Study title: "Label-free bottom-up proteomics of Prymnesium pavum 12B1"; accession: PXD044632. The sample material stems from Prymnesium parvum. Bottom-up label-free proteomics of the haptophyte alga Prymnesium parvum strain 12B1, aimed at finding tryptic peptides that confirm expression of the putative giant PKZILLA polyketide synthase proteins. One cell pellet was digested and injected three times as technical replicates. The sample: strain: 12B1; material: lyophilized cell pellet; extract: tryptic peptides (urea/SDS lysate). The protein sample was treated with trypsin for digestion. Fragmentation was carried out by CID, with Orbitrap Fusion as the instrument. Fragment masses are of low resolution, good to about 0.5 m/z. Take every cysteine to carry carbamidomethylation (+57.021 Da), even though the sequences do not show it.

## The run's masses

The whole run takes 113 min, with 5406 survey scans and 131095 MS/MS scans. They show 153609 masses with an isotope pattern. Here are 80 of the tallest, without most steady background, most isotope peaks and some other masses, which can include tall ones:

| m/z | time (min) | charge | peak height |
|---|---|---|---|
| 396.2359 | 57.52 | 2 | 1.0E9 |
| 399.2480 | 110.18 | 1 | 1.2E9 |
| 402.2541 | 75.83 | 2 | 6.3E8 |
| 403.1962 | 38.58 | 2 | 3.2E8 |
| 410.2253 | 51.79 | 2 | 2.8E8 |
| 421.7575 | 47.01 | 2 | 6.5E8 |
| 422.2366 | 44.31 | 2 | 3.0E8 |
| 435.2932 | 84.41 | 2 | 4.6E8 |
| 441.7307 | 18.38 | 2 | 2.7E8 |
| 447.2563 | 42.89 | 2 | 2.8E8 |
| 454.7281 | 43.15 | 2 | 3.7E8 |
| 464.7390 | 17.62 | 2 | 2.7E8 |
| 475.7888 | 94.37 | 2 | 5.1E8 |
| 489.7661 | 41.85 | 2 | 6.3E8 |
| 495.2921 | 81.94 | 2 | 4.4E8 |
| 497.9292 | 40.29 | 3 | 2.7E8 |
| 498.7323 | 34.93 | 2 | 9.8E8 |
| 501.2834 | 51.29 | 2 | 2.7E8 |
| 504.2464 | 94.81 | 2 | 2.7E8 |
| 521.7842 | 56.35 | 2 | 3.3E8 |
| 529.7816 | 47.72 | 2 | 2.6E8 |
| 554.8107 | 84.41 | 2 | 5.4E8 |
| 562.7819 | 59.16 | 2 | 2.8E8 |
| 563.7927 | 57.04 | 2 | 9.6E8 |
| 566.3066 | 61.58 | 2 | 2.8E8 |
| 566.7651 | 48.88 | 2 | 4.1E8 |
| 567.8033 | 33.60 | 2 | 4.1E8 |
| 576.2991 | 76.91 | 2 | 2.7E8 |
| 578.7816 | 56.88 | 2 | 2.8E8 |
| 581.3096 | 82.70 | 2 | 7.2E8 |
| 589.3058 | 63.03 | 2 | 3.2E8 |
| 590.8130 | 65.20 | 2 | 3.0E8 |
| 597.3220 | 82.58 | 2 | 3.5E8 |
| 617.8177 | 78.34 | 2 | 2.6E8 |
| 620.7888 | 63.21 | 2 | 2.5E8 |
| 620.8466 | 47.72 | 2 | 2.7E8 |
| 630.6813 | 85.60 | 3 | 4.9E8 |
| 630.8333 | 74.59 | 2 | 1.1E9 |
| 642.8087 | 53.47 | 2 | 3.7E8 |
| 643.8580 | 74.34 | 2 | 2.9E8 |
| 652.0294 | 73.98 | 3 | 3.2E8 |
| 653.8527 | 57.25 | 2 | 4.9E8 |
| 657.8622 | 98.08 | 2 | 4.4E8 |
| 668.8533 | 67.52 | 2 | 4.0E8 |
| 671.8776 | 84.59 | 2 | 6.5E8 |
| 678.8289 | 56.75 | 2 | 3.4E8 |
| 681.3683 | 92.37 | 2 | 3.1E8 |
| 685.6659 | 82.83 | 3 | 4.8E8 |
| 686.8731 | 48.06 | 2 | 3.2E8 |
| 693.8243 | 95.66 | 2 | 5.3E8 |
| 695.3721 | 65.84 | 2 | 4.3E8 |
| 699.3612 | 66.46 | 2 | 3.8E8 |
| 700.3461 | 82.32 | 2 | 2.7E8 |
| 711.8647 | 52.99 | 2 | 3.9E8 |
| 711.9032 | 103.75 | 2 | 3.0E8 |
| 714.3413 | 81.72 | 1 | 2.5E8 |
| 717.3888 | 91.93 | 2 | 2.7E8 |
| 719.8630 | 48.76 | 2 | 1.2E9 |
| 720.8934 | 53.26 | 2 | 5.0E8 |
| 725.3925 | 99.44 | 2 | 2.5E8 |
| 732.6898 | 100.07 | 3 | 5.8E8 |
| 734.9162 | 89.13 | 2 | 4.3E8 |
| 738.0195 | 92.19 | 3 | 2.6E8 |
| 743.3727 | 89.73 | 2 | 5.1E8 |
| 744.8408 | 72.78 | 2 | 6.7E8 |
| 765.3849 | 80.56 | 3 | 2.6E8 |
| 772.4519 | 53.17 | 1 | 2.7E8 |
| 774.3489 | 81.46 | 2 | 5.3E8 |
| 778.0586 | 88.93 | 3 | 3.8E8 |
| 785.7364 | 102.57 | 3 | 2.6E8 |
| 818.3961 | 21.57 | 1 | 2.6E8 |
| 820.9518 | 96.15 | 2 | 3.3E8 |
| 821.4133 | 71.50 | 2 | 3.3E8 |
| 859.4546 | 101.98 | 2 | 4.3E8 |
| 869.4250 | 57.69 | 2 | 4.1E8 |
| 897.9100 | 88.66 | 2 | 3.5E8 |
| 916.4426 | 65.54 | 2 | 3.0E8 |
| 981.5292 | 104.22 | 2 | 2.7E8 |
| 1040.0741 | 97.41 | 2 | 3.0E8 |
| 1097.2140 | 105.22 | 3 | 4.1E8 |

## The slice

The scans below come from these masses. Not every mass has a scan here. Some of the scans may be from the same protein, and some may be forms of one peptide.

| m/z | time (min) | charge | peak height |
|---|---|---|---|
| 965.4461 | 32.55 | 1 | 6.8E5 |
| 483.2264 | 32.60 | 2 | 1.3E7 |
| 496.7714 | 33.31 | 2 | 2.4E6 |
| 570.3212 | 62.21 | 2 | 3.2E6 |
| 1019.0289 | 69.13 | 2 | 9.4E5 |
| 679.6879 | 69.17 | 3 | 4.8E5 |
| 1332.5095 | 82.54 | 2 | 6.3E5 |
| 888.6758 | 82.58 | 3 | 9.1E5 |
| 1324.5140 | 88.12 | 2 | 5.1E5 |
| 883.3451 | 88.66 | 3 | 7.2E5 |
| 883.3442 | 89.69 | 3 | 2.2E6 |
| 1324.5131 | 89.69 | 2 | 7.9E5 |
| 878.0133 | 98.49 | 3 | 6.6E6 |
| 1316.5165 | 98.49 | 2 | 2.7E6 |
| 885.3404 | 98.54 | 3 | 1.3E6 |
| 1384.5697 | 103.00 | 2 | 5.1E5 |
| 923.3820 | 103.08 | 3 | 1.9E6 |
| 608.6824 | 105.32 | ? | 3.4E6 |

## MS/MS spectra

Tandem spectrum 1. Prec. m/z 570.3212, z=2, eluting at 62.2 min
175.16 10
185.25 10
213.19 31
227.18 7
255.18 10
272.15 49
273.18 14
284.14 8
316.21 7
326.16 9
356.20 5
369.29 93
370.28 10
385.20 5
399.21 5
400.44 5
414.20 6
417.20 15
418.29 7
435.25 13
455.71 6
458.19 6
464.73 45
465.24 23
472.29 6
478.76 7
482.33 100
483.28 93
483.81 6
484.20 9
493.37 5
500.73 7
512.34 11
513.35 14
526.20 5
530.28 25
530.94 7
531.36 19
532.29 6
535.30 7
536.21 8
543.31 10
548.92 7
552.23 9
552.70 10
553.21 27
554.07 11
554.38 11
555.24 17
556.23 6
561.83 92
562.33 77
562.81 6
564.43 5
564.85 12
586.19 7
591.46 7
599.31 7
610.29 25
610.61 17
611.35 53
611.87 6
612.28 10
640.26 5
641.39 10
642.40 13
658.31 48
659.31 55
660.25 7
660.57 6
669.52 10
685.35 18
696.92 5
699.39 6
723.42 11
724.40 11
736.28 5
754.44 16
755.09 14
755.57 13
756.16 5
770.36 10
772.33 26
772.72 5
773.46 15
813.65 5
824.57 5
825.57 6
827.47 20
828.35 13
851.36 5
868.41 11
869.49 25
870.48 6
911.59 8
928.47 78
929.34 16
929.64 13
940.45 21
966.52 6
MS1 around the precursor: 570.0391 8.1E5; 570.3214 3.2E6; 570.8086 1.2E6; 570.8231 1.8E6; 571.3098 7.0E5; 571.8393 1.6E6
Peptide call: LSDTLQPLPR
Conf.: high, 99%
Other contenders: n/a
From: Digalactosyldiacylglycerol synthase (AB1Y20_010561, A0AB34IRU8)
Fragment matches: 175.16 (y1); 272.15 (y2); 385.20 (y3); 482.33 (y4); 610.29 (y5); 723.42 (y6); 824.57 (y7); 316.21 (b3); 417.20 (b4); 530.28 (b5); 658.31 (b6); 868.41 (b8); 255.18 (y2-NH3); 465.24 (y4-NH3); 399.21 (b4-H2O); 512.34 (b5-H2O); 640.26 (b6-H2O); 641.39 (b6-NH3); 851.36 (b8-NH3)

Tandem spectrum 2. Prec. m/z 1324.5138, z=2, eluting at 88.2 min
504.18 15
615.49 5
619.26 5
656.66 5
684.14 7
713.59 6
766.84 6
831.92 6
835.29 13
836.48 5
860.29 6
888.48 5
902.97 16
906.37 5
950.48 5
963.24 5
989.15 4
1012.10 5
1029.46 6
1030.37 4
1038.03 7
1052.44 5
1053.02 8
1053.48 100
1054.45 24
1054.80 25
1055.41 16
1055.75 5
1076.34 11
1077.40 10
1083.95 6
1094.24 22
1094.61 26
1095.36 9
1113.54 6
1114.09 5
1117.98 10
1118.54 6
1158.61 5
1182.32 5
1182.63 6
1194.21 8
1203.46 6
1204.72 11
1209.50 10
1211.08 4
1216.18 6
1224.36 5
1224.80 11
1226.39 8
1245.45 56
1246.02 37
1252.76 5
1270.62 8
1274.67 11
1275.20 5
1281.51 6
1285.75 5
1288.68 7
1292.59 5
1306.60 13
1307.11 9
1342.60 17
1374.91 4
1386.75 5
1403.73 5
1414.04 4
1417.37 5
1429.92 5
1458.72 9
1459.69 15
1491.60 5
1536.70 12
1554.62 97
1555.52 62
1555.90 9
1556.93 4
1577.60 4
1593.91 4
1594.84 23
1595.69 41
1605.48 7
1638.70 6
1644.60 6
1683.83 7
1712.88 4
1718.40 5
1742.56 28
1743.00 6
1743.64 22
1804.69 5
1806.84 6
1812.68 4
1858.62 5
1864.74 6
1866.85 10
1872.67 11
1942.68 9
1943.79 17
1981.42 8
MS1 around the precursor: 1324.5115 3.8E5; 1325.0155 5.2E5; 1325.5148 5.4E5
Peptide call: ASPM[+15.9949]GDMAEGMPDCEGPTMYDLEK
Conf.: low, 50%
Other contenders: ASPMGDM[+15.9949]AEGMPDCEGPTMYDLEK (low, 45%)
These differ only in where the modification sits.
From: Uncharacterized protein (AB1Y20_000961, A0AB34KAM7)
Fragment matches (best match): 504.18 (y4); 1053.48 (y9); 1182.63 (y10); 1342.60 (y11); 1554.62 (y13); 1742.56 (y15); 1942.68 (y17); 1245.45 (y22++); 906.37 (b9); 963.24 (b10); 1094.61 (b11); 1306.60 (b13); 1595.69 (b15); 1536.70 (y13-H2O); 888.48 (b9-H2O); 1076.34 (b11-H2O); 1577.60 (b15-H2O); 1054.45 (y9 iso1); 1555.52 (y13 iso1)

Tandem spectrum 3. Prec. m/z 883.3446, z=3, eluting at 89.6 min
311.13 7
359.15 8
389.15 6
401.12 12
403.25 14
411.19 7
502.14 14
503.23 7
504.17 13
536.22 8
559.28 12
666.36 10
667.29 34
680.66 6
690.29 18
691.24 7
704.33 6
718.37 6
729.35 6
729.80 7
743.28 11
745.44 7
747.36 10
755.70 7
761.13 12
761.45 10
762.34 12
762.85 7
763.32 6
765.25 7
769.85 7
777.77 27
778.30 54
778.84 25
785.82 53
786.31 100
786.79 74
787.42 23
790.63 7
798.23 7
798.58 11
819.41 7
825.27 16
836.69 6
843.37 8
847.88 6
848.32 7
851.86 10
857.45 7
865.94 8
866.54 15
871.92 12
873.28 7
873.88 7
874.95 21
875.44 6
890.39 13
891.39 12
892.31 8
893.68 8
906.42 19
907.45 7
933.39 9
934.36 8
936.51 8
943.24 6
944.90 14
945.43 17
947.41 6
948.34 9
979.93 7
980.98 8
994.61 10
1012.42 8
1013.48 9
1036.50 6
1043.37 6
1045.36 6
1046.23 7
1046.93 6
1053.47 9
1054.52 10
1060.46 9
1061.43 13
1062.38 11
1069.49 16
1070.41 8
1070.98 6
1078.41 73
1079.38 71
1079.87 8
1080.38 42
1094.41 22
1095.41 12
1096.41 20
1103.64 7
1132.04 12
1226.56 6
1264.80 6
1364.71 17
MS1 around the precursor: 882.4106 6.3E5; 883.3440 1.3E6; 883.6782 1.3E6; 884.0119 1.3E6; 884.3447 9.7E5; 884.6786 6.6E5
Peptide call: ASPMGDMAEGMPDCEGPTM[+15.9949]YDLEK
Conf.: fairly high, 90%
Other contenders: n/a
From: Uncharacterized protein (AB1Y20_000961, A0AB34KAM7)
Fragment matches: 389.15 (y3); 504.17 (y4); 667.29 (y5); 1012.42 (y8); 1069.49 (y9); 786.31 (y13++); 979.93 (y17++); 1045.36 (y18++); 559.28 (b6); 690.29 (b7); 890.39 (b9); 947.41 (b10); 1078.41 (b11); 743.28 (b8-H2O); 1060.46 (b11-H2O); 359.15 (a4); 691.24 (b7 iso1); 1070.41 (y9 iso1)

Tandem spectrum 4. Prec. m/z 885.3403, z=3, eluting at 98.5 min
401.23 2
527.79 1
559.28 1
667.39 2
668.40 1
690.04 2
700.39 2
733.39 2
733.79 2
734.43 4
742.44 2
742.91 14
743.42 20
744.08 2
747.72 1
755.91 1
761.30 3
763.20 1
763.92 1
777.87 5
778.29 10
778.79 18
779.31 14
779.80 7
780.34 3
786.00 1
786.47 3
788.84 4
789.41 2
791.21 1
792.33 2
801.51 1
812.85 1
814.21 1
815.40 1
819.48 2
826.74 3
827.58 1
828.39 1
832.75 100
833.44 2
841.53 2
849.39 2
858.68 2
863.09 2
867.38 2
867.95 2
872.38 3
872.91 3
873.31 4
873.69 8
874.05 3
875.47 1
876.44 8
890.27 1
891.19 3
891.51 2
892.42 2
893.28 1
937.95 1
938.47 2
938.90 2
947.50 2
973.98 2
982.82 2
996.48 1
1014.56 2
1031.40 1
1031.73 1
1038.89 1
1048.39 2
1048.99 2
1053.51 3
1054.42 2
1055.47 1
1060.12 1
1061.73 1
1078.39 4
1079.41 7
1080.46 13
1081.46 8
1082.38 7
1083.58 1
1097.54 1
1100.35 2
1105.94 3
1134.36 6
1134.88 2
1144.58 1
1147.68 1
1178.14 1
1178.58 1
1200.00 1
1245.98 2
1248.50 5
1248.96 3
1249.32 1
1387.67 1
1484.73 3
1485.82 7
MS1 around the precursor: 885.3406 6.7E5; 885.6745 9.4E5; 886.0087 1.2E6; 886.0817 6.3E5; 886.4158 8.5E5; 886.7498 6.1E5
Against scan 3, the neutral mass is about 5.99 Da heavier. Recurring here: that scan's b11. Moved by the same mass, divided by the ion's charge: scan 3's y13++ to 788.84, y18++ to 1048.39.
Peptide call: ASPMGDMAEGMPDCEGPTMYDLEK with a sodium ion in place of a proton (+21.982 Da); the site is not settled
Conf.: fairly high, 90%
Other contenders: n/a
From: Uncharacterized protein (AB1Y20_000961, A0AB34KAM7)
Fragment matches: 1053.51 (y9); 788.84 (y13++); 1048.39 (y18++); 1105.94 (y19++); 1134.36 (y20++); 1248.50 (y22++); 761.30 (b8); 1078.39 (b11); 743.42 (b8-H2O); 872.38 (b9-H2O); 792.33 (b15-H2O++); 1054.42 (y9 iso1)

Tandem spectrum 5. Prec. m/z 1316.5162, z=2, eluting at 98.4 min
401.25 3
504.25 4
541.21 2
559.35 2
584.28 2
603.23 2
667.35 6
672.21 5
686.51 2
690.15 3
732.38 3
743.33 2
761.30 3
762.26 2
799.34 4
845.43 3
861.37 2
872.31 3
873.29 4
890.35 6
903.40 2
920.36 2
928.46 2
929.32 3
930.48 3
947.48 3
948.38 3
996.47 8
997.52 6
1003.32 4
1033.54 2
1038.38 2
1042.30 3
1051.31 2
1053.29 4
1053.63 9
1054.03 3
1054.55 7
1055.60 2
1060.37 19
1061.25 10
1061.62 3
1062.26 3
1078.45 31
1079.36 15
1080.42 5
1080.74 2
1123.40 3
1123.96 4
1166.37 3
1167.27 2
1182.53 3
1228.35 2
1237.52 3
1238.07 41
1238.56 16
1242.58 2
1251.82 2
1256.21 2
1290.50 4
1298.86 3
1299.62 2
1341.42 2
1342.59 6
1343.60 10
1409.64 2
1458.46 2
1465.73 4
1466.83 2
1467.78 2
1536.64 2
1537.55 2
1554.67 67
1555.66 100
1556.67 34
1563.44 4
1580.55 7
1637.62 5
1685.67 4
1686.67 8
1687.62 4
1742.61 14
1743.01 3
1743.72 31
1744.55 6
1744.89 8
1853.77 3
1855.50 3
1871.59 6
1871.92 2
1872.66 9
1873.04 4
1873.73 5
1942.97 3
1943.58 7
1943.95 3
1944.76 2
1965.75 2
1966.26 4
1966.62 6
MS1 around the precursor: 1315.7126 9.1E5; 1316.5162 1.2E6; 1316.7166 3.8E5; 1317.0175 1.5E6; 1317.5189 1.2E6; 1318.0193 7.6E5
Against scan 3, the neutral mass is about 15.99 Da lighter. Recurring here: that scan's b7, b9, b10, b11, y4 and y5. Moved by the same mass: scan 3's y8 to 996.47, y9 to 1053.63.
Peptide call: ASPMGDMAEGMPDCEGPTMYDLEK
Conf.: high, 99%
Other contenders: n/a
From: Uncharacterized protein (AB1Y20_000961, A0AB34KAM7)
Fragment matches: 504.25 (y4); 667.35 (y5); 996.47 (y8); 1053.63 (y9); 1182.53 (y10); 1342.59 (y11); 1554.67 (y13); 1685.67 (y14); 1742.61 (y15); 1237.52 (y22++); 690.15 (b7); 761.30 (b8); 890.35 (b9); 947.48 (b10); 1078.45 (b11); 1290.50 (b13); 1965.75 (b19); 1536.64 (y13-H2O); 1853.77 (y16-H2O); 541.21 (b6-H2O); 672.21 (b7-H2O); 743.33 (b8-H2O); 872.31 (b9-H2O); 929.32 (b10-H2O); 1060.37 (b11-H2O); 997.52 (y8 iso1); 1061.25 (b11-H2O iso1); 1079.36 (b11 iso1)

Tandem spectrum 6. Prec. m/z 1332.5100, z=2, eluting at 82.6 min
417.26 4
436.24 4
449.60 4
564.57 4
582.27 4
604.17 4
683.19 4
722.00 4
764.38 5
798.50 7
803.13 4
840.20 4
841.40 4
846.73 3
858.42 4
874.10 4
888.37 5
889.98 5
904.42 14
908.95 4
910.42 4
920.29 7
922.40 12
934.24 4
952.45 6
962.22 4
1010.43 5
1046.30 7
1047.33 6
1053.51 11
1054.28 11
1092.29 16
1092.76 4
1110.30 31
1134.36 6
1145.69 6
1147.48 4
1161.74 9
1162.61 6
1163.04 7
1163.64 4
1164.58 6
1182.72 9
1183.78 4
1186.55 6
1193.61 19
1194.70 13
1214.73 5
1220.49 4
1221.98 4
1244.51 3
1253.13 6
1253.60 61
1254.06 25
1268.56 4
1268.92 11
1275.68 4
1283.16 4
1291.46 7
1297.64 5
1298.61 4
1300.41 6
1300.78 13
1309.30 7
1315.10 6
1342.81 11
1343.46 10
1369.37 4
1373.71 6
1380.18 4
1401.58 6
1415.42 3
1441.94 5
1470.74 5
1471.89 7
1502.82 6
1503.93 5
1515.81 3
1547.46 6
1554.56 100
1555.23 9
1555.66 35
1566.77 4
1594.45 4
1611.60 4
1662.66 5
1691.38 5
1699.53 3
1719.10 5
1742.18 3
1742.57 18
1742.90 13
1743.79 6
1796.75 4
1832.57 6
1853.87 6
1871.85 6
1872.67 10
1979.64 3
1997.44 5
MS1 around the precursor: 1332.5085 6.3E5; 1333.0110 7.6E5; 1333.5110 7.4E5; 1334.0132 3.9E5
Against scan 5, the neutral mass is about 31.99 Da heavier. Shared peaks include scan 5's y9, y10, y11, y13 and y15. Moved by the same mass, divided by the ion's charge: scan 5's b9 to 922.40, b11 to 1110.30, y22++ to 1253.60.
Peptide call: ASPM[+15.9949]GDM[+15.9949]AEGMPDCEGPTMYDLEK
Conf.: fairly high, 90%
Other contenders: n/a
From: Uncharacterized protein (AB1Y20_000961, A0AB34KAM7)
Fragment matches: 798.50 (y6); 1053.51 (y9); 1182.72 (y10); 1342.81 (y11); 1554.56 (y13); 1742.57 (y15); 1871.85 (y16); 1253.60 (y22++); 922.40 (b9); 1110.30 (b11); 1611.60 (b15); 1164.58 (y10-H2O); 1853.87 (y16-H2O); 904.42 (b9-H2O); 1092.29 (b11-H2O); 1979.64 (b19-H2O); 1183.78 (y10 iso1)

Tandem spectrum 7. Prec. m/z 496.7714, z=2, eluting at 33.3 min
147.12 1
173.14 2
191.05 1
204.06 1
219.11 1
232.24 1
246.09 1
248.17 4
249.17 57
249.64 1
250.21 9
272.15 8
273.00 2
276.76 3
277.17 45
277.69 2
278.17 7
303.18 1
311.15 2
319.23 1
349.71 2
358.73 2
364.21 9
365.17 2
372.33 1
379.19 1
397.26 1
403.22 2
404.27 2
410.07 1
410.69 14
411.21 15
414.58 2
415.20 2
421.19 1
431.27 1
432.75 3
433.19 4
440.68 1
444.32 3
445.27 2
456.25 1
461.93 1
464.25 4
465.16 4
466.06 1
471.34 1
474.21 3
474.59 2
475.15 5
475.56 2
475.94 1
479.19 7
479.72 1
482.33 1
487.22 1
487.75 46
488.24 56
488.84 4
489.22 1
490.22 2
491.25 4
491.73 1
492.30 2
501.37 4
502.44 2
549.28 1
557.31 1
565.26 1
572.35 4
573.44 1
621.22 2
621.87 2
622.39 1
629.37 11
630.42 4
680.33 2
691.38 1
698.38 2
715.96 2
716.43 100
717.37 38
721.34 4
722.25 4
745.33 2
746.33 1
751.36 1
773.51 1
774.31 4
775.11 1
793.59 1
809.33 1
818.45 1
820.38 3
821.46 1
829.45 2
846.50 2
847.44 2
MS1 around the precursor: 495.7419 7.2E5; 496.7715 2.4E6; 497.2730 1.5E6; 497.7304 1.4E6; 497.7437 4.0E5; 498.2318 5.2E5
Peptide call: YLSGAGPVTK
Conf.: high, 99%
Other contenders: n/a
From: Digalactosyldiacylglycerol synthase (AB1Y20_010561, A0AB34IRU8)
Fragment matches: 248.17 (y2); 444.32 (y4); 501.37 (y5); 572.35 (y6); 629.37 (y7); 716.43 (y8); 358.73 (y8++); 829.45 (y9); 277.17 (b2); 364.21 (b3); 474.21 (b5-H2O); 249.17 (a2); 464.25 (a5); 487.75 (precursor-H2O++); 365.17 (b3 iso1); 573.44 (y6 iso1); 630.42 (y7 iso1); 717.37 (y8 iso1)

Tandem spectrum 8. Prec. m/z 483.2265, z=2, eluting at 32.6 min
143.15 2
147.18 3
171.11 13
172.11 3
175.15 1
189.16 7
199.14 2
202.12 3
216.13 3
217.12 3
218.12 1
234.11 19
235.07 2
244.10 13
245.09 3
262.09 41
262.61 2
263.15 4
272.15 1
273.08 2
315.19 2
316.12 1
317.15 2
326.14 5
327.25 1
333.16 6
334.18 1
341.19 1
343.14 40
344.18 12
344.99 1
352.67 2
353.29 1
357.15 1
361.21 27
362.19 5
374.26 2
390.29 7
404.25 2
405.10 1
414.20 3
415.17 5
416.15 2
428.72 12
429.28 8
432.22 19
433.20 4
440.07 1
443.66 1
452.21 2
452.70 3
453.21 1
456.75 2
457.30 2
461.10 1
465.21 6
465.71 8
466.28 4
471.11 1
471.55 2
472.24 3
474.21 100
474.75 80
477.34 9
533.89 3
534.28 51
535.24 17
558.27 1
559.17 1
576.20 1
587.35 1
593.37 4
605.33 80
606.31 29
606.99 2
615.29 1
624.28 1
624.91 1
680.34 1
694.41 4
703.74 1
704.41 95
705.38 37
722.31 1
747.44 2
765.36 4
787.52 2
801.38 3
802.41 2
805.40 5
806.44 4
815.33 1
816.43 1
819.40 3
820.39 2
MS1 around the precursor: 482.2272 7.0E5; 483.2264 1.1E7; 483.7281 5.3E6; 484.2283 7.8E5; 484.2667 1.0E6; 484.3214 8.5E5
Peptide call: CTVAGSGWK
Conf.: high, 99%
Other contenders: n/a
From: Uncharacterized protein (AB1Y20_000961, A0AB34KAM7)
Fragment matches: 147.18 (y1); 390.29 (y3); 477.34 (y4); 534.28 (y5); 605.33 (y6); 704.41 (y7); 352.67 (y7++); 805.40 (y8); 262.09 (b2); 361.21 (b3); 432.22 (b4); 819.40 (b8); 244.10 (b2-H2O); 343.14 (b3-H2O); 414.20 (b4-H2O); 801.38 (b8-H2O); 234.11 (a2); 474.21 (precursor-H2O++); 362.19 (b3 iso1); 433.20 (b4 iso1); 535.24 (y5 iso1); 606.31 (y6 iso1); 705.38 (y7 iso1); 802.41 (b8-H2O iso1); 820.39 (b8 iso1)

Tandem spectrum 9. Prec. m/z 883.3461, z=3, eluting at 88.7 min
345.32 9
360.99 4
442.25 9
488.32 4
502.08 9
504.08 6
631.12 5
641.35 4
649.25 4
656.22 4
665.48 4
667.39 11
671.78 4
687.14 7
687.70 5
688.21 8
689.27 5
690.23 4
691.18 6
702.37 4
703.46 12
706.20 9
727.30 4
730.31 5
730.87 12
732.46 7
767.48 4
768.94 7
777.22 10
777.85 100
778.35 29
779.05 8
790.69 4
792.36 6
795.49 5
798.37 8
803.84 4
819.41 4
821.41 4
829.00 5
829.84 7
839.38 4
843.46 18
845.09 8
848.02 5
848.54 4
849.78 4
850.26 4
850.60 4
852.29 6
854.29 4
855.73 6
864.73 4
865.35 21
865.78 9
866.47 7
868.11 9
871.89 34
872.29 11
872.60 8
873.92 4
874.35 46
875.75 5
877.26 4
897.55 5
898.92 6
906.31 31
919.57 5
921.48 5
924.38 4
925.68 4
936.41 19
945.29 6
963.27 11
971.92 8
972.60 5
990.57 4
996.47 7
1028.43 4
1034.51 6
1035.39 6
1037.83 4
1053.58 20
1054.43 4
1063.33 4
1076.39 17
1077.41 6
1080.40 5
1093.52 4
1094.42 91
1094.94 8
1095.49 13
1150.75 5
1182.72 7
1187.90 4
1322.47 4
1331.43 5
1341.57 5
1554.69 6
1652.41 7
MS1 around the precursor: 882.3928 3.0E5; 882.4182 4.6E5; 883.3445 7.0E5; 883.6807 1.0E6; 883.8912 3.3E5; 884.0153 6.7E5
Against scan 6, the neutral mass is about 15.99 Da lighter. Shared peaks include that scan's y9 and y13. Shifted by that mass: scan 6's b9 to 906.31, b11 to 1094.42.
Peptide call: ASPM[+15.9949]GDMAEGMPDCEGPTMYDLEK
Conf.: fairly high, 85%
Other contenders: ASPMGDM[+15.9949]AEGMPDCEGPTMYDLEK (very low, 10%)
These differ only in where the modification sits.
From: Uncharacterized protein (AB1Y20_000961, A0AB34KAM7)
Fragment matches (best match): 667.39 (y5); 996.47 (y8); 1053.58 (y9); 1554.69 (y13); 777.85 (y13++); 843.46 (y14++); 871.89 (y15++); 936.41 (y16++); 971.92 (y17++); 1094.94 (y19++); 706.20 (b7); 777.22 (b8); 906.31 (b9); 963.27 (b10); 1094.42 (b11); 1652.41 (b16); 442.25 (b5-H2O); 688.21 (b7-H2O); 945.29 (b10-H2O); 1076.39 (b11-H2O); 1054.43 (y9 iso1); 1077.41 (b11-H2O iso1)

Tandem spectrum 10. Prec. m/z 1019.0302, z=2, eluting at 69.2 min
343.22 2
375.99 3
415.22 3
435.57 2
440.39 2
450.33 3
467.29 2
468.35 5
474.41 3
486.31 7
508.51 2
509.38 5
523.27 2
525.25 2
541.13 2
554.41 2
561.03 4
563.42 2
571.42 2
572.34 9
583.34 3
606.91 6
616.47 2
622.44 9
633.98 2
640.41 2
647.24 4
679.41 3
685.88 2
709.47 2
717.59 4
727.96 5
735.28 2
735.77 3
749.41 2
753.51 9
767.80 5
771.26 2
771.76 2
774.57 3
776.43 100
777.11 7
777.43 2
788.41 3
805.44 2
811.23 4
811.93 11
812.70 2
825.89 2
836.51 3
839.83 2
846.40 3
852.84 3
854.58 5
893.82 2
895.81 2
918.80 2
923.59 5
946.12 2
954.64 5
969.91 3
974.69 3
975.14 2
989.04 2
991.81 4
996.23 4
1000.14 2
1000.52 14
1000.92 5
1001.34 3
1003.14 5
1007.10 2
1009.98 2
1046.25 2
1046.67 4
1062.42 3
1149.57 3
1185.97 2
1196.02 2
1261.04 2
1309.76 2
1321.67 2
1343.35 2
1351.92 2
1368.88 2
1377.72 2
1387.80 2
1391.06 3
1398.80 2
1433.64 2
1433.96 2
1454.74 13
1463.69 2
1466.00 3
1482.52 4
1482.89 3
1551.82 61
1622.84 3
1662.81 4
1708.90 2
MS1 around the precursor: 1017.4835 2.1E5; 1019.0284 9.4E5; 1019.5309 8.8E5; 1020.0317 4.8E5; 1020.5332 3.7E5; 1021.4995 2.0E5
Peptide call: SVEVAPPPTISQQQSIAER
Conf.: fairly high, 90%
Other contenders: n/a
From: Digalactosyldiacylglycerol synthase (AB1Y20_010561, A0AB34IRU8)
Fragment matches: 1046.67 (y9); 679.41 (y12++); 1454.74 (y13); 727.96 (y13++); 1551.82 (y14); 776.43 (y14++); 1622.84 (y15); 811.93 (y15++); 415.22 (b4); 486.31 (b5); 583.34 (b6); 1662.81 (b16); 468.35 (b5-H2O); 749.41 (a8)

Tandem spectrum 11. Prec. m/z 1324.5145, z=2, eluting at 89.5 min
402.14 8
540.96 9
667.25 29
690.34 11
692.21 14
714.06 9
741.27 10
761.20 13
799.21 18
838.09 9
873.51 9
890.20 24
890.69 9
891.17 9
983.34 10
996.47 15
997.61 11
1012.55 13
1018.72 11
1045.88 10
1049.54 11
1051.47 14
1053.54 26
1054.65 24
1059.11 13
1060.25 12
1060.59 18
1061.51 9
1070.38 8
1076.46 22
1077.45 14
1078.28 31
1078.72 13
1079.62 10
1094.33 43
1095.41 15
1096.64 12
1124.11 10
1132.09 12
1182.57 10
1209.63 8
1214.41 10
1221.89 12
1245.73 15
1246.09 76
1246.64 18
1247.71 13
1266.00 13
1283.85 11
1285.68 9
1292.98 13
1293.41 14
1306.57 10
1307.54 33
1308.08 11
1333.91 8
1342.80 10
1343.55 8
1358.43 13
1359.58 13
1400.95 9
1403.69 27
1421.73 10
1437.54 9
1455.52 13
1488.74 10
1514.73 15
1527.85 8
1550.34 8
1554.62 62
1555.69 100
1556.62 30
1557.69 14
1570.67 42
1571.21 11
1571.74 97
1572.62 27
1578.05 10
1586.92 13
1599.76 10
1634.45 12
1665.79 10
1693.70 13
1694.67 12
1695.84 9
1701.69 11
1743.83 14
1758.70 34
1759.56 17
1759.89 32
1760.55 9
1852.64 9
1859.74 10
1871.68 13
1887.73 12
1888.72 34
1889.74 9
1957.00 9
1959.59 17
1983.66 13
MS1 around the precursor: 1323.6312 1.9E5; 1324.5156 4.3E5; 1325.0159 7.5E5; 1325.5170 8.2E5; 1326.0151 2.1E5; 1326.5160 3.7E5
The same neutral mass as scan 9, in a different charge state. A modification may sit on another residue here, which would move the fragments between the two sites. Recurring here: that scan's b11, y5, y8, y9 and y13.
Peptide call: ASPMGDMAEGM[+15.9949]PDCEGPTMYDLEK
Conf.: high, 99%
Other contenders: n/a
From: Uncharacterized protein (AB1Y20_000961, A0AB34KAM7)
Fragment matches: 667.25 (y5); 996.47 (y8); 1053.54 (y9); 1182.57 (y10); 1554.62 (y13); 1701.69 (y14); 1758.70 (y15); 1887.73 (y16); 690.34 (b7); 761.20 (b8); 890.20 (b9); 1094.33 (b11); 1306.57 (b13); 1634.45 (b16-H2O); 997.61 (y8 iso1); 1095.41 (b11 iso1); 1759.56 (y15 iso1)

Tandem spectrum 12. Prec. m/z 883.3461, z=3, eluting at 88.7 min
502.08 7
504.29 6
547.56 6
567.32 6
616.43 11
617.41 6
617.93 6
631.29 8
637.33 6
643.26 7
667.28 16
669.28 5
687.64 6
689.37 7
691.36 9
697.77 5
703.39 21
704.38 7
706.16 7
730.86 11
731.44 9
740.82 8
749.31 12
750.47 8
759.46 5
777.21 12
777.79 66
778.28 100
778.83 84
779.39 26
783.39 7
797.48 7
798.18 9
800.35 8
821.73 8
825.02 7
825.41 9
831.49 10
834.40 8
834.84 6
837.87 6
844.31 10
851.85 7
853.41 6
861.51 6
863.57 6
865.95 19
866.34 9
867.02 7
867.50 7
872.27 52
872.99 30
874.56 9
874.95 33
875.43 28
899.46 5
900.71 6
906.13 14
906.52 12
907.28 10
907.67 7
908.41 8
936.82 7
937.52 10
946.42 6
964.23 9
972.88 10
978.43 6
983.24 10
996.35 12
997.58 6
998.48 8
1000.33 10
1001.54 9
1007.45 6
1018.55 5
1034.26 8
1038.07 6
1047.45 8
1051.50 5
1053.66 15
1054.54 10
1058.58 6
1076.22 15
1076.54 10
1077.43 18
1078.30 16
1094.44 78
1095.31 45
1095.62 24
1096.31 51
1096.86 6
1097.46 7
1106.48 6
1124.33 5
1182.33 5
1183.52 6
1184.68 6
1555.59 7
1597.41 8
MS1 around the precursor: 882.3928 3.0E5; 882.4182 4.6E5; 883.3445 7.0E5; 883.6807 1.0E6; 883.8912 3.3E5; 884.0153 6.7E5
The same precursor as scan 9 and at about the same time. Recurring here: scan 9's b8, b9, b11, y5, y8, y9, y13++ and y15++.
Peptide call: ASPM[+15.9949]GDMAEGMPDCEGPTMYDLEK
Conf.: low, 50%
Other contenders: ASPMGDM[+15.9949]AEGMPDCEGPTMYDLEK (low, 50%)
These differ only in where the modification sits.
From: Uncharacterized protein (AB1Y20_000961, A0AB34KAM7)
Fragment matches (best match): 504.29 (y4); 667.28 (y5); 899.46 (y7); 996.35 (y8); 1053.66 (y9); 778.28 (y13++); 872.27 (y15++); 706.16 (b7); 777.21 (b8); 906.13 (b9); 1094.44 (b11); 875.43 (b17++); 978.43 (y8-H2O); 834.40 (y14-H2O++); 866.34 (b17-H2O++); 749.31 (a8); 798.18 (y6 or b15++); 1054.54 (y9 iso1); 1095.31 (b11 iso1)

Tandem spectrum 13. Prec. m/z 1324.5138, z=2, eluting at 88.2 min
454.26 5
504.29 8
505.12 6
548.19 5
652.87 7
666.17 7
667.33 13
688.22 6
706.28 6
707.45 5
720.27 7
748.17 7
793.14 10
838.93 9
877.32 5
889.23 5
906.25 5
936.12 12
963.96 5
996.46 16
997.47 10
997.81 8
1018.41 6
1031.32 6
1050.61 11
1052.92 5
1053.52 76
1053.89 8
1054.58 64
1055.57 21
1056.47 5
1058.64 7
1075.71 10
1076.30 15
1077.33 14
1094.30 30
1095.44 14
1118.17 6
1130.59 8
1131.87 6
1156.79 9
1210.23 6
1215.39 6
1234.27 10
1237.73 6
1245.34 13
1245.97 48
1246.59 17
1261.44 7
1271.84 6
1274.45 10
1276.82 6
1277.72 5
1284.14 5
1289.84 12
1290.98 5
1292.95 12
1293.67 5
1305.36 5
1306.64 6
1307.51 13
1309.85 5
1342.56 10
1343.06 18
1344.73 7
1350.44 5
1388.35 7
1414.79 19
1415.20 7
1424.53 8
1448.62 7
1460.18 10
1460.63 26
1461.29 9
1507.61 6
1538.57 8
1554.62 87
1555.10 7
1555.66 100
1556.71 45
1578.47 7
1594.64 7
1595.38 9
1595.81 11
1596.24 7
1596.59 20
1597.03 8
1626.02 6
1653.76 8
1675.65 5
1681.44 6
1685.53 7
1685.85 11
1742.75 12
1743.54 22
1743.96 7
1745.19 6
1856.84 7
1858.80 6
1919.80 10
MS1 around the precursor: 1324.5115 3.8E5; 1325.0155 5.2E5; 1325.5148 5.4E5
Peptide call: ASPM[+15.9949]GDMAEGMPDCEGPTMYDLEK
Conf.: low, 45%
Other contenders: ASPMGDM[+15.9949]AEGMPDCEGPTMYDLEK (low, 45%)
These differ only in where the modification sits.
From: Uncharacterized protein (AB1Y20_000961, A0AB34KAM7)
Fragment matches (best match): 504.29 (y4); 667.33 (y5); 996.46 (y8); 1053.52 (y9); 1342.56 (y11); 1554.62 (y13); 1685.85 (y14); 1742.75 (y15); 1245.97 (y22++); 706.28 (b7); 906.25 (b9); 1094.30 (b11); 688.22 (b7-H2O); 1076.30 (b11-H2O); 1448.62 (b14-H2O); 997.47 (y8 iso1); 1095.44 (b11 iso1)

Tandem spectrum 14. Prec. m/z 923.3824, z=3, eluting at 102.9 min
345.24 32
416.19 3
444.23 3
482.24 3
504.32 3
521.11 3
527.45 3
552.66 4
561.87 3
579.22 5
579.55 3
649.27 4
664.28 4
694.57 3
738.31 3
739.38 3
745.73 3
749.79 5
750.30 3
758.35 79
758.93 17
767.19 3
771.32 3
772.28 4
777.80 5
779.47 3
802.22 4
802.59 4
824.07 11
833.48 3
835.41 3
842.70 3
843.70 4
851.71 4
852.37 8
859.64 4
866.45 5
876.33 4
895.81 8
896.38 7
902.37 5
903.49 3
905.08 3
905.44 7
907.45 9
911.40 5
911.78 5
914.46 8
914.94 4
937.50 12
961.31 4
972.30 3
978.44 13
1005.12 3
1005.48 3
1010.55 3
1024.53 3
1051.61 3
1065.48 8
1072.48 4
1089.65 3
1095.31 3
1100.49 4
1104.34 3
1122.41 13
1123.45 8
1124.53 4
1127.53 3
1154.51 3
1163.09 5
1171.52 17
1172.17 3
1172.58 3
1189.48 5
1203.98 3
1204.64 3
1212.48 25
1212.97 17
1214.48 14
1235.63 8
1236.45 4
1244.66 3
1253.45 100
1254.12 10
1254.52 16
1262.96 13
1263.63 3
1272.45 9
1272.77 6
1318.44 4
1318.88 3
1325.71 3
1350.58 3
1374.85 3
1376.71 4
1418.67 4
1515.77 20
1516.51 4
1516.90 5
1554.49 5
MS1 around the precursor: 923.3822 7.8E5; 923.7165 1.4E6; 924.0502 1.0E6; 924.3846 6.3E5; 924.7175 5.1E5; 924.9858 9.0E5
Peptide call: AM[+15.9949]VDACNEASGMPGFNYACDFVTPK
Conf.: high, 99%
Other contenders: n/a
From: Uncharacterized protein (AB1Y20_000961, A0AB34KAM7)
Fragment matches: 345.24 (y3); 866.45 (y7); 937.50 (y8); 1100.49 (y9); 1214.48 (y10); 1418.67 (y12); 1515.77 (y13); 758.35 (y13++); 824.07 (y14++); 895.81 (y16++); 504.32 (b5); 664.28 (b6); 978.44 (b9); 1065.48 (b10); 1122.41 (b11); 1253.45 (b12); 1350.58 (b13); 1212.48 (b22++); 1262.96 (b23++); 1254.12 (b23-H2O++); 907.45 (b8 or b17-H2O++); 1123.45 (b11 iso1)

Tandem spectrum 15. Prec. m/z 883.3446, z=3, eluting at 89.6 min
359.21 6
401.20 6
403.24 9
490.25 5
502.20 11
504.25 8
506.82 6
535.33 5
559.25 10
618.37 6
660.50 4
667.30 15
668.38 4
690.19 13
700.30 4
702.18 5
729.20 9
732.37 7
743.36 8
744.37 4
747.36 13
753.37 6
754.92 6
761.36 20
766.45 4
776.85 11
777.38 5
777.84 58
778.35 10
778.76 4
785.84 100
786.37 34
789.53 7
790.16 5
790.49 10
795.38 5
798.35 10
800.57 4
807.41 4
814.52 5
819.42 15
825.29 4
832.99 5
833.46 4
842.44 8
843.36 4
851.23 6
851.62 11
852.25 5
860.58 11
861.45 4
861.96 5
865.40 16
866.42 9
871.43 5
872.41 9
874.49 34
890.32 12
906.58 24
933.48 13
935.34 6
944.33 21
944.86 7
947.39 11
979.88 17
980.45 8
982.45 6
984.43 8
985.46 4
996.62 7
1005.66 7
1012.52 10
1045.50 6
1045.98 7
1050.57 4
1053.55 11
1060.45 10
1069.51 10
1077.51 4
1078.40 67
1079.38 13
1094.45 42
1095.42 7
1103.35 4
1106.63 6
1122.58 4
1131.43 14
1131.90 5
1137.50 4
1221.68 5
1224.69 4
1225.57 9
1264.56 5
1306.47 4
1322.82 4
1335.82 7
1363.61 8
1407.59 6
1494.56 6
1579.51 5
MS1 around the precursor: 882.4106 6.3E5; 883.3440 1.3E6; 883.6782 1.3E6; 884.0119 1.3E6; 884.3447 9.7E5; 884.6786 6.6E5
The same precursor as scan 3 and at about the same time. Recurring here: scan 3's b11, y4, y5, y8, y9, y13++, y17++ and y18++.
Peptide call: ASPMGDMAEGMPDCEGPTM[+15.9949]YDLEK
Conf.: high, 98%
Other contenders: n/a
From: Uncharacterized protein (AB1Y20_000961, A0AB34KAM7)
Fragment matches: 504.25 (y4); 667.30 (y5); 1012.52 (y8); 1069.51 (y9); 785.84 (y13++); 851.62 (y14++); 944.33 (y16++); 979.88 (y17++); 1045.50 (y18++); 1131.43 (y20++); 559.25 (b6); 690.19 (b7); 761.36 (b8); 890.32 (b9); 947.39 (b10); 1078.40 (b11); 1579.51 (b15); 790.49 (b15++); 776.85 (y13-H2O++); 743.36 (b8-H2O); 872.41 (b9-H2O); 1060.45 (b11-H2O); 359.21 (a4); 668.38 (y5 iso1); 744.37 (b8-H2O iso1); 1079.38 (b11 iso1)

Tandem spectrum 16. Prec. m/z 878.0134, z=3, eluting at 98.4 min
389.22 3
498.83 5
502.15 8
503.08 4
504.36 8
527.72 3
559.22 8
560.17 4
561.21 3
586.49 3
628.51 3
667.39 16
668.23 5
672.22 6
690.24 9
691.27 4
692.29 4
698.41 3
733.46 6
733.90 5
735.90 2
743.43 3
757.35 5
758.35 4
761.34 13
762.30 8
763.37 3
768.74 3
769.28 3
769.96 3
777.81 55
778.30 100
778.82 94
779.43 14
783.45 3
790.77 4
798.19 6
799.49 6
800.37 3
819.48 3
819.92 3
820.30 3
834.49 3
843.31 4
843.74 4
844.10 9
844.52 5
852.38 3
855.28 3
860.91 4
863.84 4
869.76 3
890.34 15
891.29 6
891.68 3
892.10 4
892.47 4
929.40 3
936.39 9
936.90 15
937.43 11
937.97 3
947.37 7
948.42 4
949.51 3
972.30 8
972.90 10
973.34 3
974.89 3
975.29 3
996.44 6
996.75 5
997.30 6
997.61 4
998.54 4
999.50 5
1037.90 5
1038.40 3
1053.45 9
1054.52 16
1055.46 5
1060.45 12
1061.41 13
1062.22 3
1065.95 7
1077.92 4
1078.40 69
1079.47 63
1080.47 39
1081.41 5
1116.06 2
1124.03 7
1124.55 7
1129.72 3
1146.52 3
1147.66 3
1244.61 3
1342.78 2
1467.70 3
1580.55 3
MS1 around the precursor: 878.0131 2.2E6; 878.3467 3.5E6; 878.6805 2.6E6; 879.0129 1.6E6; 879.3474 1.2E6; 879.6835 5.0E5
Same neutral mass as scan 5, at another charge and at about the same time. Shared peaks include that scan's b8, b9, b10, b11, y4, y5, y8 and y9.
Peptide call: ASPMGDMAEGMPDCEGPTMYDLEK
Conf.: high, 99%
Other contenders: n/a
From: Uncharacterized protein (AB1Y20_000961, A0AB34KAM7)
Fragment matches: 389.22 (y3); 504.36 (y4); 667.39 (y5); 996.44 (y8); 1053.45 (y9); 778.30 (y13++); 843.31 (y14++); 936.39 (y16++); 972.30 (y17++); 559.22 (b6); 690.24 (b7); 761.34 (b8); 890.34 (b9); 947.37 (b10); 1078.40 (b11); 929.40 (b10-H2O); 1060.45 (b11-H2O); 1061.41 (b11-NH3); 560.17 (b6 iso1); 668.23 (y5 iso1); 691.27 (b7 iso1); 762.30 (b8 iso1); 891.29 (b9 iso1); 948.42 (b10 iso1); 1062.22 (b11-NH3 iso1)

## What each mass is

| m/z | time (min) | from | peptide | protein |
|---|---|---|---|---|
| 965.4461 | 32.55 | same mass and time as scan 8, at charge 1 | CTVAGSGWK | Uncharacterized protein (A0AB34KAM7) |
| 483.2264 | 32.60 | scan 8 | CTVAGSGWK | Uncharacterized protein (A0AB34KAM7) |
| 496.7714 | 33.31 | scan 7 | YLSGAGPVTK | Digalactosyldiacylglycerol synthase (A0AB34IRU8) |
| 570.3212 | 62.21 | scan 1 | LSDTLQPLPR | Digalactosyldiacylglycerol synthase (A0AB34IRU8) |
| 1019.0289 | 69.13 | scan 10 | SVEVAPPPTISQQQSIAER | Digalactosyldiacylglycerol synthase (A0AB34IRU8) |
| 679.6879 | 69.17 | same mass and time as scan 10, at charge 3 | SVEVAPPPTISQQQSIAER | Digalactosyldiacylglycerol synthase (A0AB34IRU8) |
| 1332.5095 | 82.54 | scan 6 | ASPM[+15.9949]GDM[+15.9949]AEGMPDCEGPTMYDLEK | Uncharacterized protein (A0AB34KAM7) |
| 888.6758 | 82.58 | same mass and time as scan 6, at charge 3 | ASPM[+15.9949]GDM[+15.9949]AEGMPDCEGPTMYDLEK | Uncharacterized protein (A0AB34KAM7) |
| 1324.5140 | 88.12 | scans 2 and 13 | ASPM[+15.9949]GDMAEGMPDCEGPTMYDLEK (site uncertain) | Uncharacterized protein (A0AB34KAM7) |
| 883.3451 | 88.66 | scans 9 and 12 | ASPM[+15.9949]GDMAEGMPDCEGPTMYDLEK (site uncertain) | Uncharacterized protein (A0AB34KAM7) |
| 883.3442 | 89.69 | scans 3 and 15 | ASPMGDMAEGMPDCEGPTM[+15.9949]YDLEK | Uncharacterized protein (A0AB34KAM7) |
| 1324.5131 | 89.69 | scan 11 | ASPMGDMAEGM[+15.9949]PDCEGPTMYDLEK | Uncharacterized protein (A0AB34KAM7) |
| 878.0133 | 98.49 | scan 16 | ASPMGDMAEGMPDCEGPTMYDLEK | Uncharacterized protein (A0AB34KAM7) |
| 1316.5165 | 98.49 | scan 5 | ASPMGDMAEGMPDCEGPTMYDLEK | Uncharacterized protein (A0AB34KAM7) |
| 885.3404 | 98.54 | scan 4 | ASPMGDMAEGMPDCEGPTMYDLEK with a sodium ion in place of a proton (+21.982 Da); the site is not settled | Uncharacterized protein (A0AB34KAM7) |
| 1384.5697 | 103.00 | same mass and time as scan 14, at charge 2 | AM[+15.9949]VDACNEASGMPGFNYACDFVTPK | Uncharacterized protein (A0AB34KAM7) |
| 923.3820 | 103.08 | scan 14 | AM[+15.9949]VDACNEASGMPGFNYACDFVTPK | Uncharacterized protein (A0AB34KAM7) |
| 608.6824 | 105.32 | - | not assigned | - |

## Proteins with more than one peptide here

- Scans 1, 7 and 10: 3 peptides of Digalactosyldiacylglycerol synthase (AB1Y20_010561, A0AB34IRU8). These scans cover residues 305-314, 540-549 and 572-590 of its 596 residues.
- Scans 2, 3, 4, 5, 6, 8, 9, 11, 12, 13, 14, 15 and 16: 3 peptides of Uncharacterized protein (AB1Y20_000961, A0AB34KAM7). These scans cover residues 11-68 of its 127 residues.